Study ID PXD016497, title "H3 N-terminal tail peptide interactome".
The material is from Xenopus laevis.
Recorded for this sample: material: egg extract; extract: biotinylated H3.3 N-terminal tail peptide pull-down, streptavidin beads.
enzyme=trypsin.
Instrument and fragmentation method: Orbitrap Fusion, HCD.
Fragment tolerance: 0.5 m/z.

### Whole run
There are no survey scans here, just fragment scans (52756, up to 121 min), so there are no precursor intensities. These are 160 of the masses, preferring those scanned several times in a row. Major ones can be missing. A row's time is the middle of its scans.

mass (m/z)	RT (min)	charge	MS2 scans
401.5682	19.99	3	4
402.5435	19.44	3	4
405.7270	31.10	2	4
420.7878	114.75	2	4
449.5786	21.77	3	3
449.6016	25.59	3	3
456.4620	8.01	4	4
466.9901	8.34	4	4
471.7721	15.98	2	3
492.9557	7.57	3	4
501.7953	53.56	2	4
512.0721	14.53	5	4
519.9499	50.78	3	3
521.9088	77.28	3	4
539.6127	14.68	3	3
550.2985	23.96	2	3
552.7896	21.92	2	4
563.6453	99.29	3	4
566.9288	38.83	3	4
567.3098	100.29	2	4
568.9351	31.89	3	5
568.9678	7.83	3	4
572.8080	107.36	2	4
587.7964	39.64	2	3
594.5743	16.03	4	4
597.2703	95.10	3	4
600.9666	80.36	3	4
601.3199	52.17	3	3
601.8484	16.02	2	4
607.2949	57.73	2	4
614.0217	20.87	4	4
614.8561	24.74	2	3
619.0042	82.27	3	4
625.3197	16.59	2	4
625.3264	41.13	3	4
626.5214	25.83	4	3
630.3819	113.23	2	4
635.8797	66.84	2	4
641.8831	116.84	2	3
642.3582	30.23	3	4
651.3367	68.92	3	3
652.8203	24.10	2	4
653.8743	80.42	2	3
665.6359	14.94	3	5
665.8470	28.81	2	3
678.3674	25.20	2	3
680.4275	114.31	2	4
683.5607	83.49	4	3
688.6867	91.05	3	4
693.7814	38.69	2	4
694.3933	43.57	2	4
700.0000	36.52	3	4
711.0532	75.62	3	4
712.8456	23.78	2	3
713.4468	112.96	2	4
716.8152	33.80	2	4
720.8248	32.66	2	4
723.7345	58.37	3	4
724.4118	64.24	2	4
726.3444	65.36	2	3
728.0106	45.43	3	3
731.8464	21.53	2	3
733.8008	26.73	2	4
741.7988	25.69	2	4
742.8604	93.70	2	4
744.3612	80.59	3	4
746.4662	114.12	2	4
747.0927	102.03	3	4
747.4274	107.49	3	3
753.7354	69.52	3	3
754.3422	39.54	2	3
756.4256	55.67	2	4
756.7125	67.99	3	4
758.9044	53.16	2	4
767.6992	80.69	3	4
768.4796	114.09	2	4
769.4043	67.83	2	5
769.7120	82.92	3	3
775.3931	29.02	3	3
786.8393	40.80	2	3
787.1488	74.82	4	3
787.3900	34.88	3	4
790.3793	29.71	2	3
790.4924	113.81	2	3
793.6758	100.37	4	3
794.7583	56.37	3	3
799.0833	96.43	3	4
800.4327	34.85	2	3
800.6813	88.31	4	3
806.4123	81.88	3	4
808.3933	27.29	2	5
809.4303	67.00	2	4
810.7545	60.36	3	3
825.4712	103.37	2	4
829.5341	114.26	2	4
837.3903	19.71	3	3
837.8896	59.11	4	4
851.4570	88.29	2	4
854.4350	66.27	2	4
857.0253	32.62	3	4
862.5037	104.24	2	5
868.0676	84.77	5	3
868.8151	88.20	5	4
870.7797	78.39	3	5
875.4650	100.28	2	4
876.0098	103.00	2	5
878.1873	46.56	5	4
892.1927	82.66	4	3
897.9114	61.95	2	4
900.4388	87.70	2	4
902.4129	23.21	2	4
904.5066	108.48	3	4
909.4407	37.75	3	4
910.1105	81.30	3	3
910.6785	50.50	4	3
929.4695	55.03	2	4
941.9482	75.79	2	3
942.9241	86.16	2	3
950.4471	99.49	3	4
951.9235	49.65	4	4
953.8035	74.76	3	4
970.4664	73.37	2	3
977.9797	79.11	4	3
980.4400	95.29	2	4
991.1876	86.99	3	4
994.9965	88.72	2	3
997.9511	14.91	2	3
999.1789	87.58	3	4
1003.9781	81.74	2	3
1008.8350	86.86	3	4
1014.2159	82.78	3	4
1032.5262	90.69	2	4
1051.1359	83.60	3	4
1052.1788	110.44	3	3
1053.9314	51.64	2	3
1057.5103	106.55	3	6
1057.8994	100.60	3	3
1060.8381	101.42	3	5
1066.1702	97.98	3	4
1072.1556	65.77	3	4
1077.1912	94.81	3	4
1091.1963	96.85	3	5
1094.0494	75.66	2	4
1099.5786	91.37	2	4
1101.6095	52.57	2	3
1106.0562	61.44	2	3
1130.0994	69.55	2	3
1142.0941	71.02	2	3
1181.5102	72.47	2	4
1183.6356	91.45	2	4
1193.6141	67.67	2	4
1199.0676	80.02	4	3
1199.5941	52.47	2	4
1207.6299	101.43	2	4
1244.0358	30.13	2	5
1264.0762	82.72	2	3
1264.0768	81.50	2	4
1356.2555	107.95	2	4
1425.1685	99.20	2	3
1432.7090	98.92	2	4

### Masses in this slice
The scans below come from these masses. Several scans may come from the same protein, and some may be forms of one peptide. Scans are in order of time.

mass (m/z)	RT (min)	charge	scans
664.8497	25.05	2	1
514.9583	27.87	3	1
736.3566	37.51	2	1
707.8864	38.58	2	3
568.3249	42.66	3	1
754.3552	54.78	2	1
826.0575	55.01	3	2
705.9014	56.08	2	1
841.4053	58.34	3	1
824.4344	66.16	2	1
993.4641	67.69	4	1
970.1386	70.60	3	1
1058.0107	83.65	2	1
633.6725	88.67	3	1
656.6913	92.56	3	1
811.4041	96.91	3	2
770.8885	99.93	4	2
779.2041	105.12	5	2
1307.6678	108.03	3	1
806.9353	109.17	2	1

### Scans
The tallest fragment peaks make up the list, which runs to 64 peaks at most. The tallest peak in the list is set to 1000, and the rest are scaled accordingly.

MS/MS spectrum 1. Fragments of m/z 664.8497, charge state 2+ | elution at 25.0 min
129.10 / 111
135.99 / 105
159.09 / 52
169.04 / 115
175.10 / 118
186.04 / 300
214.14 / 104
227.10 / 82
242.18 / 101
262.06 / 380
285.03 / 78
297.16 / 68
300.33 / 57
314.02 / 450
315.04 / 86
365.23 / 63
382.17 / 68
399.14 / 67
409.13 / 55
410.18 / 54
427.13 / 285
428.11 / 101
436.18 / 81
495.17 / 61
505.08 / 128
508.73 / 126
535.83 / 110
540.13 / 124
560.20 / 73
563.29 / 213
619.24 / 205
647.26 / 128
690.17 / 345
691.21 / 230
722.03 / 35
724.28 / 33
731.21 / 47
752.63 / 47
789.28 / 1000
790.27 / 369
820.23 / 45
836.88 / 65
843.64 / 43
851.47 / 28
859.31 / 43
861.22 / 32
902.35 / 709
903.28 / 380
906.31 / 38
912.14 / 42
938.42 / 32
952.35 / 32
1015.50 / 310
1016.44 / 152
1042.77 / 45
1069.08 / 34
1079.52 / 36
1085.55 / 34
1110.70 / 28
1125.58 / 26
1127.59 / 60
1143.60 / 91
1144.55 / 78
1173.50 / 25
Matches:
#1 GQQLIVANAGDSR - 99%
From: Protein phosphatase 1G (ppm1g.S, Q7ZYR7)
Fragment ions: 175.10 y1, 262.06 y2, 505.08 y5, 619.24 y6, 690.17 y7, 789.28 y8, 902.35 y9, 1015.50 y10, 508.73 y10 2+, 1143.60 y11, 186.04 b2, 314.02 b3, 427.13 b4, 540.13 b5, 952.35 b10, 1125.58 y11-H2O, 563.29 y11-H2O 2+, 169.04 b2-NH3, 297.16 b3-NH3, 409.13 b4-H2O, 399.14 a4, 428.11 b4 isotope, 790.27 y8 isotope, 903.28 y9 isotope, 1016.44 y10 isotope, 1144.55 y11 isotope

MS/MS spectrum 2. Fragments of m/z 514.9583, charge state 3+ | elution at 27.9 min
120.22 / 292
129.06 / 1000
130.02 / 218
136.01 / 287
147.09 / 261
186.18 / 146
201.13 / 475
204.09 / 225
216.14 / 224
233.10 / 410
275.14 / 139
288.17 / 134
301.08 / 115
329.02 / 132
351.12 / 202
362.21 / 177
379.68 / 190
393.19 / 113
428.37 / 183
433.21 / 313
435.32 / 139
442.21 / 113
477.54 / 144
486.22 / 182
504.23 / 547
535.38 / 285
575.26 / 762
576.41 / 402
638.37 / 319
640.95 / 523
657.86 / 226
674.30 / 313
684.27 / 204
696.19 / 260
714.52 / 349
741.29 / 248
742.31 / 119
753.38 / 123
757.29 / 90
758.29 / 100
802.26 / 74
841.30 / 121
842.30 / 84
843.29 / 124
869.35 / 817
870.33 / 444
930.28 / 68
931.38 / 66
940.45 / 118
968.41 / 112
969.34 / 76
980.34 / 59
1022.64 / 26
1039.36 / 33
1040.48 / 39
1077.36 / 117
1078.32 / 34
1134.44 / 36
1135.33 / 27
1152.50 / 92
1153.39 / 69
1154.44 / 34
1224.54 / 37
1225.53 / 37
Matches:
#1 DLDRIAGQVAAASKK - 99%
From: Small ribosomal subunit protein eS19 (XELAEV_18003966mg, A0AA97PYN5)
Fragment ions: 147.09 y1, 275.14 y2, 362.21 y3, 433.21 y4, 504.23 y5, 575.26 y6, 288.17 y6 2+, 674.30 y7, 802.26 y8, 657.86 y13 2+, 714.52 y14 2+, 684.27 b6, 741.29 b7, 869.35 b8, 435.32 b8 2+, 968.41 b9, 1039.36 b10, 129.06 y1-H2O, 486.22 y5-H2O, 201.13 a2, 393.19 y8-NH3 2+ or y8-H2O 2+, 742.31 b7 isotope, 870.33 b8 isotope, 969.34 b9 isotope

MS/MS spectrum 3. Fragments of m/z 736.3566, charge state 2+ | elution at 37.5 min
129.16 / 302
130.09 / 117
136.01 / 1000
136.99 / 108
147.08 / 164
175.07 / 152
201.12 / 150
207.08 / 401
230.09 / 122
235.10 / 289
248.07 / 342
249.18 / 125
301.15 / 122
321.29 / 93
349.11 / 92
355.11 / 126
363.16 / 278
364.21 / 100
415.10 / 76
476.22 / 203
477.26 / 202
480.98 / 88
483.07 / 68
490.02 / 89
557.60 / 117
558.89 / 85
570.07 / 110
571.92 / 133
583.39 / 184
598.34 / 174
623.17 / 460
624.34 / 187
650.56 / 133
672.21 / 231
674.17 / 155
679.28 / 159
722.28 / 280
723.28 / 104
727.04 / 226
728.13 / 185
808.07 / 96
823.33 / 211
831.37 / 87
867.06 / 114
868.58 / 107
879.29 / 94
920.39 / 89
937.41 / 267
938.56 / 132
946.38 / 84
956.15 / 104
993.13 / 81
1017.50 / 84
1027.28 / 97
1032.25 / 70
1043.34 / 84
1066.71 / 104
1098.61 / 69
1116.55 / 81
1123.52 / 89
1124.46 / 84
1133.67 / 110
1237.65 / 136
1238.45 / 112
Matches:
#1 YANGENTVFIDTK - 99%
From: Oxysterol-binding protein (osbpl9.S, A0A8J1KJB1)
Fragment ions: 147.08 y1, 248.07 y2, 363.16 y3, 476.22 y4, 623.17 y5, 722.28 y6, 823.33 y7, 937.41 y8, 1123.52 y10, 1237.65 y11, 235.10 b2, 349.11 b3, 129.16 y1-H2O, 230.09 y2-H2O, 920.39 y8-NH3, 831.37 b8-H2O, 207.08 a2, 364.21 y3 isotope, 624.34 y5 isotope, 723.28 y6 isotope, 938.56 y8 isotope

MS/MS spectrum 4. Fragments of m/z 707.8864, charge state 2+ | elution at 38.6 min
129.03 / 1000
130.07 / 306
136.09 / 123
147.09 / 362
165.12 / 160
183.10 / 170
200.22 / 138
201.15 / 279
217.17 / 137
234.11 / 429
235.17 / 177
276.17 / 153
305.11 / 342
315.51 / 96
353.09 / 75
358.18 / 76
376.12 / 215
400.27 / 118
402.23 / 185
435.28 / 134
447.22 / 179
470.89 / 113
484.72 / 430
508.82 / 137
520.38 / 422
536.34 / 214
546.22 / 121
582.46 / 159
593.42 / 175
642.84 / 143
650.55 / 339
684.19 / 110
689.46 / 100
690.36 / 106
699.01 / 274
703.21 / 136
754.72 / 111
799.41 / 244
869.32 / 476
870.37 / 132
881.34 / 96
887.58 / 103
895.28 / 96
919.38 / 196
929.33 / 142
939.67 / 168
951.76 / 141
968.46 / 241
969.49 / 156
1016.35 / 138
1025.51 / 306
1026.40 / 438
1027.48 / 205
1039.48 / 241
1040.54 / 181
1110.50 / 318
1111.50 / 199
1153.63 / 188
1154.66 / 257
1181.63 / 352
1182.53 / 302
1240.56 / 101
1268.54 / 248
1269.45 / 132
Compared with scan 2, this peptide measures about 128.09 Da lighter. Shared peaks include scan 2's b6, b8, b8 2+, b9, b10 and y1. Shifted by that mass: scan 2's y3 to 234.11 (y2 here), y4 to 305.11 (y3 here), y5 to 376.12 (y4 here), y6 to 447.22 (y5 here), y7 to 546.22 (y6 here).
Matches:
#1 DLDRIAGQVAAASK - 99%
From: Small ribosomal subunit protein eS19 (XELAEV_18003966mg, A0AA97PYN5)
Fragment ions: 147.09 y1, 234.11 y2, 305.11 y3, 376.12 y4, 447.22 y5, 546.22 y6, 536.34 y11 2+, 650.55 y13 2+, 684.19 b6, 869.32 b8, 435.28 b8 2+, 968.46 b9, 484.72 b9 2+, 1039.48 b10, 520.38 b10 2+, 1110.50 b11, 1181.63 b12, 1268.54 b13, 129.03 y1-H2O, 358.18 y4-H2O, 201.15 a2, 1240.56 a13, 699.01 precursor-H2O 2+, 870.37 b8 isotope, 969.49 b9 isotope, 1040.54 b10 isotope, 1111.50 b11 isotope, 1182.53 b12 isotope, 1269.45 b13 isotope

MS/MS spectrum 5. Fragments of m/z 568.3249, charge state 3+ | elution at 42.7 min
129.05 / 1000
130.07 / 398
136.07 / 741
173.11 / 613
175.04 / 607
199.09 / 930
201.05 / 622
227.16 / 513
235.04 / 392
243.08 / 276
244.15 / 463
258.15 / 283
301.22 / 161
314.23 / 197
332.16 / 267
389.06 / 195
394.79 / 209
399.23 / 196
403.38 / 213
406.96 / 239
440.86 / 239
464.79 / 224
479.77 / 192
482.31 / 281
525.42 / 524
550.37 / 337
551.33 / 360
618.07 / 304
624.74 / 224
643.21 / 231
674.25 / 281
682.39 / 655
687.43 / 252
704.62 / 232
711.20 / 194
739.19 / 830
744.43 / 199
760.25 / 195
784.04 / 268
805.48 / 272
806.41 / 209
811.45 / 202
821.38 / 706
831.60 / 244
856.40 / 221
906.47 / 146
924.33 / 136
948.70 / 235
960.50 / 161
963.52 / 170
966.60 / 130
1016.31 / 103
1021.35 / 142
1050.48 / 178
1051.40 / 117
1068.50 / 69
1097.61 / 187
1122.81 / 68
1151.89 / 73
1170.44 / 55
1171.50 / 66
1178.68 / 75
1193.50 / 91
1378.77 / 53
Matches:
#1 LLLEAISSTHVNHLR - 90%
From: Endophilin-B2 (XELAEV_18041679mg, A0A974C2Q6)
Fragment ions: 175.04 y1, 963.52 y8, 482.31 y8 2+, 1050.48 y9, 618.07 y11 2+, 682.39 y12 2+, 739.19 y13 2+, 227.16 b2, 464.79 b9 2+, 199.09 a2, 1051.40 y9 isotope

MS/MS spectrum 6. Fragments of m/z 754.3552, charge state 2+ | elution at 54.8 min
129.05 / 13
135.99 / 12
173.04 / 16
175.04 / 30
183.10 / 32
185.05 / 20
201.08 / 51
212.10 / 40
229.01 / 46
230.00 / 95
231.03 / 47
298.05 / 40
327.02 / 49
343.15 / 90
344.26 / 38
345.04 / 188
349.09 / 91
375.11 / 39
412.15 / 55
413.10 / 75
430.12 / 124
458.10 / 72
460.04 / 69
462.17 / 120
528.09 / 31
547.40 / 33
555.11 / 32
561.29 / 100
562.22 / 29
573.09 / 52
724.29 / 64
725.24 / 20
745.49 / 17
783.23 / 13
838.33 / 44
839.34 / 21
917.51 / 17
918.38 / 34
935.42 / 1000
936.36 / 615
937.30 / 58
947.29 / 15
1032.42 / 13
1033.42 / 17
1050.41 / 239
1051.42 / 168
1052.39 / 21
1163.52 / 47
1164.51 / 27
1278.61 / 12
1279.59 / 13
Matches:
#1 GGDDLDPNYVLSSR - 99%
From: creatine kinase (ckb.L, A0A974C888)
Fragment ions: 175.04 y1, 349.09 y3, 462.17 y4, 561.29 y5, 724.29 y6, 838.33 y7, 935.42 y8, 1050.41 y9, 1163.52 y10, 230.00 b3, 345.04 b4, 458.10 b5, 573.09 b6, 947.29 b9, 918.38 y8-NH3, 1032.42 y9-H2O, 1033.42 y9-NH3, 212.10 b3-H2O, 327.02 b4-H2O, 555.11 b6-H2O, 430.12 a5, 135.99 imm(Y), 562.22 y5 isotope, 725.24 y6 isotope, 839.34 y7 isotope, 936.36 y8 isotope, 1051.42 y9 isotope, 1164.51 y10 isotope

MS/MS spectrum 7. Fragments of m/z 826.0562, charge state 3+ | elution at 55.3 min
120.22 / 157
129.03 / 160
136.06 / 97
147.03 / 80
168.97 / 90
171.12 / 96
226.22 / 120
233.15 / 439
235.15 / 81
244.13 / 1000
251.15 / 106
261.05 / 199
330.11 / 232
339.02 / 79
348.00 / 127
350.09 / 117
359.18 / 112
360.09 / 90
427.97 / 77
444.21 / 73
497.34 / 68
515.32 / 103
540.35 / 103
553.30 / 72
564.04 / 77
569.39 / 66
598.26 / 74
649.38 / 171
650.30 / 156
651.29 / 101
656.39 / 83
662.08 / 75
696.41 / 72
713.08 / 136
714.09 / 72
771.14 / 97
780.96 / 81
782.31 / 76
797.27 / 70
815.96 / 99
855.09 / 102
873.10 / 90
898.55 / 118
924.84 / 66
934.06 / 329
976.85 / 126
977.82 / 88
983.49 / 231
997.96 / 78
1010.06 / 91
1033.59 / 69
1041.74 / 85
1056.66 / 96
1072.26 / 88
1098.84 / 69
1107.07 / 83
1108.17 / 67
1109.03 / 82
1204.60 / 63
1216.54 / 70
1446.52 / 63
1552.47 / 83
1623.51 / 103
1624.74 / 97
Matches:
#1 FLSYVASFDENDSKTQEGVDPK - 99%
From: Rab GDP dissociation inhibitor (XELAEV_18017866mg, A0A974DER7)
Fragment ions: 147.03 y1, 244.13 y2, 359.18 y3, 515.32 y5, 1446.52 y13, 855.09 y15 2+, 898.55 y16 2+, 934.06 y17 2+, 656.39 y18 3+, 261.05 b2, 348.00 b3, 1010.06 b18 2+, 129.03 y1-H2O, 226.22 y2-H2O, 497.34 y5-H2O, 924.84 y17-H2O 2+, 330.11 b3-H2O, 233.15 a2, 983.49 y18 2+ or y9-H2O, 136.06 imm(Y)

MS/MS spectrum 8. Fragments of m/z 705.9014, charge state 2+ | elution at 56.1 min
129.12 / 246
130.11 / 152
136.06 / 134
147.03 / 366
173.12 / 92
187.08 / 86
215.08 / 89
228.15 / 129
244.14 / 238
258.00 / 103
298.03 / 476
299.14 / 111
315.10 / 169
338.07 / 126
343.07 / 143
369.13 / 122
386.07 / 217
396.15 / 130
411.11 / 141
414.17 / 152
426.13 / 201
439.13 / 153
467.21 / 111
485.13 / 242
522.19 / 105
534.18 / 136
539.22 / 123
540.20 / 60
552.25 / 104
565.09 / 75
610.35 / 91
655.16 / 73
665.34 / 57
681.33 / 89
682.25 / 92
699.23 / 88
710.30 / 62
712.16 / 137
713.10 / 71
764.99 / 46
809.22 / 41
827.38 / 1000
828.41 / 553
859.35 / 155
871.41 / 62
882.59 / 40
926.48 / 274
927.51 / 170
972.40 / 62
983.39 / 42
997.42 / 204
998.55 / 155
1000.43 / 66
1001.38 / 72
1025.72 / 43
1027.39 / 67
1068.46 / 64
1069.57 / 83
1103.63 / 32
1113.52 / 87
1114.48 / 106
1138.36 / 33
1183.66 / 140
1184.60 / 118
Matches:
#1 GAVDAAVPTNIIAAK - 99%
From: V-type proton ATPase subunit H (atp6v1h.L, Q5BIX5)
Fragment ions: 147.03 y1, 827.38 y8, 926.48 y9, 997.42 y10, 1068.46 y11, 1183.66 y12, 228.15 b3, 343.07 b4, 485.13 b6, 681.33 b8, 396.15 b5-H2O, 467.21 b6-H2O, 315.10 a4, 386.07 a5, 129.12 b2 or y1-H2O, 414.17 b5 or y8 2+, 828.41 y8 isotope, 927.51 y9 isotope, 998.55 y10 isotope, 1184.60 y12 isotope

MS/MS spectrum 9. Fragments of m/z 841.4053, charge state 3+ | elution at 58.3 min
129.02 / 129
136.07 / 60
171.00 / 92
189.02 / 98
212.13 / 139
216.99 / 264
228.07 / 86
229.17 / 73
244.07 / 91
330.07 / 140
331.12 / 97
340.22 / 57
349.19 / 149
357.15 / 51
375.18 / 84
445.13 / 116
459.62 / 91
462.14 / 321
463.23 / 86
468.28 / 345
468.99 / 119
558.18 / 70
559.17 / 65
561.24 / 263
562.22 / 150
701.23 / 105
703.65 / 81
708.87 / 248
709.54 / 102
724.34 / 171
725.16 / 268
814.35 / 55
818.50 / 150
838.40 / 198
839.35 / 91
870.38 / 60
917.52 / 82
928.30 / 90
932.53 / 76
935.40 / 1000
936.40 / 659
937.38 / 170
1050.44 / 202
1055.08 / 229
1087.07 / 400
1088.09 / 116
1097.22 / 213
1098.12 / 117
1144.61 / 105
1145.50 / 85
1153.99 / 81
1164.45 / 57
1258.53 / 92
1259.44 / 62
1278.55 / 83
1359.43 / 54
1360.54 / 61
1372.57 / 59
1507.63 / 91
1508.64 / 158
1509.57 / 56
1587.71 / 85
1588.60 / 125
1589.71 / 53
Relative to scan 6, the neutral mass is about 1014.50 Da heavier. Shared peaks include scan 6's y3, y4, y5, y6, y7, y8 and y9. Shifted by that mass: scan 6's b4 to 1359.43 (b13 here), b6 to 1587.71 (b15 here).
Matches:
#1 TDLNSENLKGGDDLDPNYVLSSR - 99%
From: a variant or close relative of creatine kinase (ckb.L, A0A974C888)
Fragment ions: 349.19 y3, 462.14 y4, 561.24 y5, 724.34 y6, 838.40 y7, 935.40 y8, 468.28 y8 2+, 1050.44 y9, 1278.55 y11, 1507.63 y14, 818.50 y15 2+, 1097.22 y20 2+, 1153.99 y21 2+, 216.99 b2, 330.07 b3, 1359.43 b13, 1587.71 b15, 1087.07 b20 2+, 244.07 y2-H2O, 445.13 y4-NH3, 1144.61 y21-H2O 2+, 870.38 b8-NH3, 189.02 a2, 136.07 imm(Y), 463.23 y4 isotope, 839.35 y7 isotope, 936.40 y8 isotope

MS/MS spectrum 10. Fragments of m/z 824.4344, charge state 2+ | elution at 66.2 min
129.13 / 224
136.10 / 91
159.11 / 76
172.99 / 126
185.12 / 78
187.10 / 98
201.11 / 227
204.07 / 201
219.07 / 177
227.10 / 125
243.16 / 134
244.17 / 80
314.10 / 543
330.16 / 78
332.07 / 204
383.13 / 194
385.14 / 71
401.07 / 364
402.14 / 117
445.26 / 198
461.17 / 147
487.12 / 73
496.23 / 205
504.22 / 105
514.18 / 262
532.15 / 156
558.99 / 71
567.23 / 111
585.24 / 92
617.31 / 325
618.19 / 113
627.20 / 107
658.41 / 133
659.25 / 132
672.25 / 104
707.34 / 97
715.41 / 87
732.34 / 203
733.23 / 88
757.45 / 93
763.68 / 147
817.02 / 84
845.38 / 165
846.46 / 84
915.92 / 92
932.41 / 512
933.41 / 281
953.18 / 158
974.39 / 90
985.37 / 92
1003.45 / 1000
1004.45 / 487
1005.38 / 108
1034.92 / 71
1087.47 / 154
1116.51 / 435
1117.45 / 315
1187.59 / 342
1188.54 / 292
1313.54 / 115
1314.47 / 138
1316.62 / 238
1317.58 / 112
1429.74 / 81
Matches:
#1 MSIEALASLDGDLKGK - 99%
From: creatine kinase (ckb.L, A0A974C888)
Fragment ions: 204.07 y2, 445.26 y4, 617.31 y6, 732.34 y7, 845.38 y8, 932.41 y9, 1003.45 y10, 1116.51 y11, 558.99 y11 2+, 1187.59 y12, 1316.62 y13, 1429.74 y14, 219.07 b2, 461.17 b4, 532.15 b5, 187.10 y2-NH3, 201.11 b2-H2O, 514.18 b5-H2O, 627.20 b6-H2O, 504.22 a5, 314.10 b3-H2O or y3-H2O, 332.07 b3 or y3, 618.19 y6 isotope, 733.23 y7 isotope, 846.46 y8 isotope, 933.41 y9 isotope, 1004.45 y10 isotope, 1117.45 y11 isotope, 1188.54 y12 isotope, 1317.58 y13 isotope

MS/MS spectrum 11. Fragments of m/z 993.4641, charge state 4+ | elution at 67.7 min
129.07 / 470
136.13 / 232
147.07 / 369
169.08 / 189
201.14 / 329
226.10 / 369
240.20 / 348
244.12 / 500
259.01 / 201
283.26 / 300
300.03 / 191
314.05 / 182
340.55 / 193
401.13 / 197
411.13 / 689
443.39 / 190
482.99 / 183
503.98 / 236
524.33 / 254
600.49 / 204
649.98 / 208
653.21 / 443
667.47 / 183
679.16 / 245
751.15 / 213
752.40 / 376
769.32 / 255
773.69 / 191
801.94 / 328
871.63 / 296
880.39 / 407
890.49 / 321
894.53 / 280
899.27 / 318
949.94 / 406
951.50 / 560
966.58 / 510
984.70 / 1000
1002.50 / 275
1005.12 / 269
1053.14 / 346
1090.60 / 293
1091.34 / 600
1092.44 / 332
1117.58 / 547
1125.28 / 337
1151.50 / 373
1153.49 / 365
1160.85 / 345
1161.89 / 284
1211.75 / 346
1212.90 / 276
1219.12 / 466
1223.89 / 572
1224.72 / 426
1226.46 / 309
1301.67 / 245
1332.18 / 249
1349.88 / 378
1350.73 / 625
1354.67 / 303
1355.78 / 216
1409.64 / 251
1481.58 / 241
Matches:
#1 AEESNKPDEPQEQPDTAAAATPAAAAEEEAAQVEITYK - 90%
From: LOC100036826 protein (vat1.S, B1H1N8)
Fragment ions: 147.07 y1, 411.13 y3, 524.33 y4, 653.21 y5, 752.40 y6, 880.39 y7, 951.50 y8, 1151.50 y10, 1409.64 y12, 1053.14 y21 2+, 201.14 b2, 1005.12 b19 2+, 1091.34 b21 2+, 129.07 y1-H2O, 136.13 imm(Y)

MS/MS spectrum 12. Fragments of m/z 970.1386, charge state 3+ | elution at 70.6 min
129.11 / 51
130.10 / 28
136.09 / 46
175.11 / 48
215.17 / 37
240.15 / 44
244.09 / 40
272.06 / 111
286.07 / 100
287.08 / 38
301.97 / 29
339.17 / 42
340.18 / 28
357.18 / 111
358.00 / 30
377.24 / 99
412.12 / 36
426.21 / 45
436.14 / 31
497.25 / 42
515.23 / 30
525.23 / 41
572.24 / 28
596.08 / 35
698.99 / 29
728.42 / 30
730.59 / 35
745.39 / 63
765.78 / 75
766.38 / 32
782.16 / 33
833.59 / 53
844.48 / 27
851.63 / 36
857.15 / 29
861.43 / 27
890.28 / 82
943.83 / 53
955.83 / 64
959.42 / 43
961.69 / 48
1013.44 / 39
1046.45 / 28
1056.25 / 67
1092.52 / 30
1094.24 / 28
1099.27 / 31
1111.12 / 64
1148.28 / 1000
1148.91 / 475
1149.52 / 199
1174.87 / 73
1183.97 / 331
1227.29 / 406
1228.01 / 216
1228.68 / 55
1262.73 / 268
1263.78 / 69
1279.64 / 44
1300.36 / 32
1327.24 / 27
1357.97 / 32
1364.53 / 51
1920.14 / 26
Matches:
#1 VDGLASAPSSNMLNTVVYTQDRPDAMR - 99%
From: Mitotic deacetylase-associated SANT domain protein isoform X1 (mideas.L, A0A8J0TLL8)
Fragment ions: 175.11 y1, 377.24 y3, 745.39 y6, 833.59 y14 2+, 890.28 y15 2+, 1056.25 y18 2+, 1148.28 y20 2+, 1183.97 y21 2+, 1227.29 y22 2+, 1262.73 y23 2+, 215.17 b2, 272.06 b3, 572.24 y5-NH3, 286.07 y5-H2O 2+, 728.42 y6-NH3, 525.23 b6-H2O, 244.09 a3, 357.18 a4, 136.09 imm(Y)

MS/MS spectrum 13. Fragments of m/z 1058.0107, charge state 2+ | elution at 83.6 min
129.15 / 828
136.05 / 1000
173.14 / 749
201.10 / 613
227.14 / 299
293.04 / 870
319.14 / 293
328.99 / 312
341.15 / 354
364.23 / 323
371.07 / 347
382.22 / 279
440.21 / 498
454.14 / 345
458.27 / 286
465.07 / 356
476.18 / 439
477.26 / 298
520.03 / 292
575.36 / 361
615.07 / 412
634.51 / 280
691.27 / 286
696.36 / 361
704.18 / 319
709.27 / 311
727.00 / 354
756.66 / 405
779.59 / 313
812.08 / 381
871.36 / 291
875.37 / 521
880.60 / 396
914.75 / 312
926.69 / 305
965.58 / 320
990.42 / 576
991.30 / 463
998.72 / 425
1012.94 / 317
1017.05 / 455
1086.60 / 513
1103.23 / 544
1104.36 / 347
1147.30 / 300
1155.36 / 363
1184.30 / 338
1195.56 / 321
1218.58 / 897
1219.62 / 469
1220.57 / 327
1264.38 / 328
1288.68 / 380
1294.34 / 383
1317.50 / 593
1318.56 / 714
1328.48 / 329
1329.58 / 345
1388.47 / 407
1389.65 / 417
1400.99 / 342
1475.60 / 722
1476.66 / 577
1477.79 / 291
Matches:
#1 SIYEFSAVDIDGNEVSLEK - 99%
From: Glutathione peroxidase (gpx4.S, A0A8J0QEN5)
Fragment ions: 476.18 y4, 575.36 y5, 704.18 y6, 875.37 y8, 990.42 y9, 1103.23 y10, 1218.58 y11, 1317.50 y12, 1388.47 y13, 1475.60 y14, 812.08 y15 2+, 201.10 b2, 364.23 b3, 458.27 y4-H2O, 709.27 b6-H2O, 173.14 a2, 136.05 imm(Y), 991.30 y9 isotope, 1104.36 y10 isotope, 1219.62 y11 isotope, 1389.65 y13 isotope, 1476.66 y14 isotope

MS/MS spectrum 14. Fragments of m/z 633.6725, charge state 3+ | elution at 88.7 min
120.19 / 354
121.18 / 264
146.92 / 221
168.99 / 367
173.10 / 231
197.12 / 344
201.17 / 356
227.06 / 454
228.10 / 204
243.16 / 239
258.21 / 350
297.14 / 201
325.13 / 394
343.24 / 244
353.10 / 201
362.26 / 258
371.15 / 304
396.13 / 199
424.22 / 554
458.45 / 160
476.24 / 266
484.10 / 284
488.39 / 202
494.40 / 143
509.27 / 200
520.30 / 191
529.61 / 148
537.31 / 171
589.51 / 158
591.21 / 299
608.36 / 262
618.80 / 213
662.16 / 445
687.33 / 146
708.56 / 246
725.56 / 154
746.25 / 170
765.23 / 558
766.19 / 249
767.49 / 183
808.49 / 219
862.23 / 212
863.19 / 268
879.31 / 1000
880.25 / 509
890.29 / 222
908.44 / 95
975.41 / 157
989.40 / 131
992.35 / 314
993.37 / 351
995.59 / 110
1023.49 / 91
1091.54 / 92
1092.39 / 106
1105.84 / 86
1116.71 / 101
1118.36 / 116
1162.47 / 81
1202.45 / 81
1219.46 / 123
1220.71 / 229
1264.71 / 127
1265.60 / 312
Matches:
#1 ISLGLPVGAVINCADNTGGK - 99%
From: Large ribosomal subunit protein uL14 (rpl23.S, Q6GNH1)
Fragment ions: 146.92 y1, 362.26 y4, 476.24 y5, 591.21 y6, 662.16 y7, 765.23 y8, 879.31 y9, 992.35 y10, 1091.54 y11, 1162.47 y12, 1219.46 y13, 708.56 y15 2+, 201.17 b2, 371.15 b4, 808.49 b9, 862.23 y9-NH3, 537.31 y11-H2O 2+, 1202.45 y13-NH3, 353.10 b4-H2O, 173.10 a2, 766.19 y8 isotope, 880.25 y9 isotope

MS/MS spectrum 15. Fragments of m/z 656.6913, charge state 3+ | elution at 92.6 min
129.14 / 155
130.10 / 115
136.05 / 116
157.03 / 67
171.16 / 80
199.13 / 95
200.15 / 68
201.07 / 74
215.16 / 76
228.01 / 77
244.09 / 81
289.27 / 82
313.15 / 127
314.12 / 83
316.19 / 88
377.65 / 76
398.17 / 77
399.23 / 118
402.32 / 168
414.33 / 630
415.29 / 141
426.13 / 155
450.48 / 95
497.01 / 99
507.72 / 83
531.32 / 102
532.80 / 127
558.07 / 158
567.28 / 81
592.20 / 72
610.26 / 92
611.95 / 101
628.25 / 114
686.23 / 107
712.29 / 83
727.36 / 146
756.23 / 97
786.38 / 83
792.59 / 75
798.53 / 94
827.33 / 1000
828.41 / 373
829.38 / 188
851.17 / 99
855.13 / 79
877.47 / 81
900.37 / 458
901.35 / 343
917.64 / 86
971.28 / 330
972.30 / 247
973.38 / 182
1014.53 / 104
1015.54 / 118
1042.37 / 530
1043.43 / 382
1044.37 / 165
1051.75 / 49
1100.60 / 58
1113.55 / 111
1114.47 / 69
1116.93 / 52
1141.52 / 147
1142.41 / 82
Against scan 8, the neutral mass is about 557.26 Da heavier. Recurring here: that scan's y8. Moved by the same mass: that scan's b4 to 900.37 (b8 here), b6 to 1042.37 (b10 here).
Matches:
#1 [Acetyl]-MDIRGAVDAAVPTNIIAAK - 99%
From: V-type proton ATPase subunit H (atp6v1h.L, Q5BIX5)
Fragment ions: 289.27 y3, 402.32 y4, 827.33 y8, 414.33 y8 2+, 592.20 y12 2+, 558.07 b4, 686.23 b6, 900.37 b8, 971.28 b9, 1042.37 b10, 1141.52 b11, 727.36 b14 2+, 201.07 y2-NH3, 712.29 y7-H2O, 828.41 y8 isotope, 972.30 b9 isotope, 1043.43 b10 isotope, 1142.41 b11 isotope

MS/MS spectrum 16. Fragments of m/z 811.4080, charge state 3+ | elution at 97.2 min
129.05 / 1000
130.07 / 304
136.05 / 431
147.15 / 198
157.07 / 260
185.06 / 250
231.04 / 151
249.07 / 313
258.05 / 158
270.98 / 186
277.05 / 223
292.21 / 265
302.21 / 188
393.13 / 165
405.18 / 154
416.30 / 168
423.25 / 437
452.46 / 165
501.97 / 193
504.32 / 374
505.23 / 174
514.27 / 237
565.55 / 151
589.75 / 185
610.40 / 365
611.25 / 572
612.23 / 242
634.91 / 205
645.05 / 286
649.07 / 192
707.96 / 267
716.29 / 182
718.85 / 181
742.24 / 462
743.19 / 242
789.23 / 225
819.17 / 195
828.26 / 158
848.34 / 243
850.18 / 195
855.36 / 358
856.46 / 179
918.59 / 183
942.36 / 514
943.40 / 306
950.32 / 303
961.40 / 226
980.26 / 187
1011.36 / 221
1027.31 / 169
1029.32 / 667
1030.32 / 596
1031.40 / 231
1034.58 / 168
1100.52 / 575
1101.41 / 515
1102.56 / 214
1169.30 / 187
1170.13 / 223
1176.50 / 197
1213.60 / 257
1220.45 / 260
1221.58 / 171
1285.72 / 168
Matches:
#1 IYKVPSTETEALASSLMGMFEK - 99%
From: Rab GDP dissociation inhibitor (XELAEV_18017866mg, A0A974DER7)
Fragment ions: 147.15 y1, 423.25 y3, 611.25 y5, 742.24 y6, 855.36 y7, 942.36 y8, 1029.32 y9, 1100.52 y10, 1213.60 y11, 277.05 b2, 405.18 b3, 504.32 b4, 918.59 b8, 610.40 b11 2+, 129.05 y1-H2O, 249.07 a2, 789.23 b15 2+ or b7, 136.05 imm(Y), 612.23 y5 isotope, 743.19 y6 isotope, 856.46 y7 isotope, 943.40 y8 isotope

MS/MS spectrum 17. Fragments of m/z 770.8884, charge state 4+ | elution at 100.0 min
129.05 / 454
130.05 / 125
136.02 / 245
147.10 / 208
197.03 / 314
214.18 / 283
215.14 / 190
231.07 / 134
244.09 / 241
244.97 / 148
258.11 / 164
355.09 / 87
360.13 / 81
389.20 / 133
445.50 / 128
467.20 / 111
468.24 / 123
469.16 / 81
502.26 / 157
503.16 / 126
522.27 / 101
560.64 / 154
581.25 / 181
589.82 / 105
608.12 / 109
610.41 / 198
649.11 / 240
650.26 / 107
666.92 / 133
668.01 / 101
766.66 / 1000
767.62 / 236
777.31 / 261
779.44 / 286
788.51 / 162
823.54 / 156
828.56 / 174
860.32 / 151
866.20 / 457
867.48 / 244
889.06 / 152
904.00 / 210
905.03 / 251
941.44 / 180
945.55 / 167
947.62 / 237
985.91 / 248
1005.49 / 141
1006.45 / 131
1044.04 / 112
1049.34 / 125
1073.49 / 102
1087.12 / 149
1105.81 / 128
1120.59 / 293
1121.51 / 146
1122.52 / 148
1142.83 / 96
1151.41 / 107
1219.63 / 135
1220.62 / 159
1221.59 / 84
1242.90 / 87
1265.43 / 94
Matches:
#1 QLENLEQQKYDDEDIVDDIKFLLEK - 99%
From: V-type proton ATPase subunit H (atp6v1h.L, Q5BIX5)
Fragment ions: 147.10 y1, 389.20 y3, 502.26 y4, 649.11 y5, 777.31 y6, 1005.49 y8, 1120.59 y9, 1219.63 y10, 610.41 y10 2+, 666.92 y11 2+, 904.00 y15 2+, 985.91 y16 2+, 1049.34 y17 2+, 828.56 y20 3+, 866.20 y21 3+, 129.05 y1-H2O, 258.11 y2-H2O, 467.20 b4-H2O, 581.25 b5-NH3, 1087.12 b18-H2O 2+, 766.66 precursor-H2O 4+, 136.02 imm(Y), 650.26 y5 isotope, 1121.51 y9 isotope

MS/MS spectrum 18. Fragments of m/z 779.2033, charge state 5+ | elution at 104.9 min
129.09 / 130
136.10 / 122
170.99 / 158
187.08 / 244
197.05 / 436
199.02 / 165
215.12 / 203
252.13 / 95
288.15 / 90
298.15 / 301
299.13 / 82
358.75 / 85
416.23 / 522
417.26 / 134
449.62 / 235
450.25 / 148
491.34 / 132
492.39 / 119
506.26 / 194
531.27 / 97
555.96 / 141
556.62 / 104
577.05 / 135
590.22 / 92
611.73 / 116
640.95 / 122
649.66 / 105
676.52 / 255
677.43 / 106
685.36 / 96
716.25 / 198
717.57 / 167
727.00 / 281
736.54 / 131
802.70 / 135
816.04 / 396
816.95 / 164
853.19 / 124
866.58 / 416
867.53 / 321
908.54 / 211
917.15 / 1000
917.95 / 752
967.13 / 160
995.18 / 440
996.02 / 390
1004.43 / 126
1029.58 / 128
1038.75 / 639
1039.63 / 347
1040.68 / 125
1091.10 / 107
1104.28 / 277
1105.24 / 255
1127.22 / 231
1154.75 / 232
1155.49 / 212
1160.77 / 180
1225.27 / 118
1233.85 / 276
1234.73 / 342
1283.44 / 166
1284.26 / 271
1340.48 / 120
Matches:
#1 LTTPTYGDLNHLVSATMSGVTTCLRFPGQLNADLRK isolated at M+1 - 85%
From: Tubulin beta-4 chain (tubb4, P30883) (or a close relative)
Fragment ions: 416.23 y3, 531.27 y4, 816.04 y14 2+, 866.58 y15 2+, 917.15 y16 2+, 995.18 y18 2+, 1038.75 y19 2+, 1104.28 y20 2+, 736.54 y20 3+, 1154.75 y21 2+, 1233.85 y23 2+, 1283.44 y24 2+, 215.12 b2, 908.54 b17 2+, 129.09 y1-H2O, 197.05 b2-H2O, 298.15 b3-H2O, 187.08 a2, 288.15 a3, 716.25 y6 or b7-H2O, 136.10 imm(Y), 417.26 y3 isotope

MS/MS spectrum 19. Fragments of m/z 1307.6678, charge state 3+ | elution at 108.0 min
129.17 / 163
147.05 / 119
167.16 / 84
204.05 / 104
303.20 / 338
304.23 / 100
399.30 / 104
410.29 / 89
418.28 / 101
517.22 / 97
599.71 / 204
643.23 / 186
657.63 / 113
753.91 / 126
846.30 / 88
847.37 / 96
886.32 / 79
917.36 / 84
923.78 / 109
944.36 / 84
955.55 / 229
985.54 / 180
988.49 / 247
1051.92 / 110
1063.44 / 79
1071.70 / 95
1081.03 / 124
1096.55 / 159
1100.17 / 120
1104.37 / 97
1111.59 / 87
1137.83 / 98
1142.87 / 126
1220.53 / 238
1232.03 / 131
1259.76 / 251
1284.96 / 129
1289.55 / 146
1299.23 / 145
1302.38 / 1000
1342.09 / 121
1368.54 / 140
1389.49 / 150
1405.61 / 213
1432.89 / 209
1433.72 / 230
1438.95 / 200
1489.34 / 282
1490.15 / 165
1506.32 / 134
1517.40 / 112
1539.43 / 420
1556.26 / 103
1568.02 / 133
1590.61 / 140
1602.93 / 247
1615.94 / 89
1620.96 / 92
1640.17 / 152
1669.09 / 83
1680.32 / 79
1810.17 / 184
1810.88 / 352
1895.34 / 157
Matches:
#1 RGTGGVDTAAVGGVFDVSNADRLGFSEVELVQTVVDGVK - 90%
From: a variant or close relative of creatine kinase (ckb.L, A0A974C888)
Fragment ions: 147.05 y1, 303.20 y3, 418.28 y4, 517.22 y5, 944.36 y9, 1081.03 y20 2+, 1640.17 y32 2+, 643.23 b7, 886.32 b10, 985.54 b11, 599.71 b14 2+, 1051.92 b22 2+, 1368.54 b28 2+, 1432.89 b29 2+, 955.55 b29 3+, 1489.34 b30 2+, 1602.93 b32 2+, 1810.17 b36 2+, 1063.44 b32-NH3 3+, 129.17 a1 or y1-H2O

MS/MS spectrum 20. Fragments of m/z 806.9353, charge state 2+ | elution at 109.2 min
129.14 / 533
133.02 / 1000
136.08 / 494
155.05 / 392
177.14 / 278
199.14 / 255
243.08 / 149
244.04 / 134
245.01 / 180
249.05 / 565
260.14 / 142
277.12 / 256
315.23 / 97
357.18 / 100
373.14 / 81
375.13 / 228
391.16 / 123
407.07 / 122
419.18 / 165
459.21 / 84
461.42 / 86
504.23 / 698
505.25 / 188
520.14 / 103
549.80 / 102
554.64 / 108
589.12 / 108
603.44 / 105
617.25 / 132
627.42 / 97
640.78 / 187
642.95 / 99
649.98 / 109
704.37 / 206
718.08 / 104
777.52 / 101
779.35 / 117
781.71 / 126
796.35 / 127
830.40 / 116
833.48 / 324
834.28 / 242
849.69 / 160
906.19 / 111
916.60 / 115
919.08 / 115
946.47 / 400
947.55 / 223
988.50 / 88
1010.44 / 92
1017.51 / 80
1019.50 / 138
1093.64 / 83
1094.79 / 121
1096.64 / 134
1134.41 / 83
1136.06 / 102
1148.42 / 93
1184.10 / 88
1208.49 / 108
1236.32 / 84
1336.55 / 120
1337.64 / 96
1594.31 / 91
Matches:
#1 LYENFIESLPFLK - 98%
From: MGC83177 protein (prkar2b.S, Q6NTM8)
Fragment ions: 260.14 y2, 407.07 y3, 504.23 y4, 617.25 y5, 704.37 y6, 833.48 y7, 946.47 y8, 1093.64 y9, 277.12 b2, 520.14 b4, 129.14 y1-H2O, 243.08 y2-NH3, 249.05 a2, 1336.55 b11-NH3 or y11, 136.08 imm(Y), 505.25 y4 isotope, 947.55 y8 isotope

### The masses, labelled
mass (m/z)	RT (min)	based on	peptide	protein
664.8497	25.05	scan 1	GQQLIVANAGDSR	ppm1g.S
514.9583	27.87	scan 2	DLDRIAGQVAAASKK	Small ribosomal subunit protein eS19 (A0AA97PYN5)
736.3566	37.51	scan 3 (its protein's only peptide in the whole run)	YANGENTVFIDTK	osbpl9.S (rests on one peptide)
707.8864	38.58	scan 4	DLDRIAGQVAAASK	Small ribosomal subunit protein eS19 (A0AA97PYN5)
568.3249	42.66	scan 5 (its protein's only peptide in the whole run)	LLLEAISSTHVNHLR	Endophilin-B2 (A0A974C2Q6) (rests on one peptide)
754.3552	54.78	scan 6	GGDDLDPNYVLSSR	ckb.L
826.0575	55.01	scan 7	FLSYVASFDENDSKTQEGVDPK	Rab GDP dissociation inhibitor (A0A974DER7)
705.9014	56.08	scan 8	GAVDAAVPTNIIAAK	atp6v1h.L
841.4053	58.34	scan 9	TDLNSENLKGGDDLDPNYVLSSR	a variant or close relative of ckb.L
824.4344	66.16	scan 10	MSIEALASLDGDLKGK	ckb.L
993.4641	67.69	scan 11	AEESNKPDEPQEQPDTAAAATPAAAAEEEAAQVEITYK	vat1.S
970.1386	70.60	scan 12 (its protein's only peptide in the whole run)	VDGLASAPSSNMLNTVVYTQDRPDAMR	mideas.L (rests on one peptide)
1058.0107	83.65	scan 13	SIYEFSAVDIDGNEVSLEK	gpx4.S
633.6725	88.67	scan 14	ISLGLPVGAVINCADNTGGK	rpl23.S
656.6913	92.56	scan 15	[Acetyl]-MDIRGAVDAAVPTNIIAAK	atp6v1h.L
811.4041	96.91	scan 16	IYKVPSTETEALASSLMGMFEK	Rab GDP dissociation inhibitor (A0A974DER7)
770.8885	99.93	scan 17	QLENLEQQKYDDEDIVDDIKFLLEK	atp6v1h.L
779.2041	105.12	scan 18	LTTPTYGDLNHLVSATMSGVTTCLRFPGQLNADLRK isolated at M+1	tubb4 (or a close relative)
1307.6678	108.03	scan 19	RGTGGVDTAAVGGVFDVSNADRLGFSEVELVQTVVDGVK	a variant or close relative of ckb.L
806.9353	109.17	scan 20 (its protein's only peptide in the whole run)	LYENFIESLPFLK	prkar2b.S (rests on one peptide)

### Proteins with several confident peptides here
- Scans 2 and 4: 2 peptides of Small ribosomal subunit protein eS19 (XELAEV_18003966mg, A0AA97PYN5). These scans cover residues 175-189 of its 191 residues.
- Scans 6, 9, 10 and 19: 4 peptides of creatine kinase (ckb.L, A0A974C888) or of its close relatives.
- Scans 7 and 16: 2 peptides of Rab GDP dissociation inhibitor (XELAEV_18017866mg, A0A974DER7). These scans cover residues 116-137 and 143-164 of its 446 residues.
- Scans 8, 15 and 17: 3 peptides of V-type proton ATPase subunit H (atp6v1h.L, Q5BIX5). These scans cover residues 1-19 and 313-337 of its 479 residues.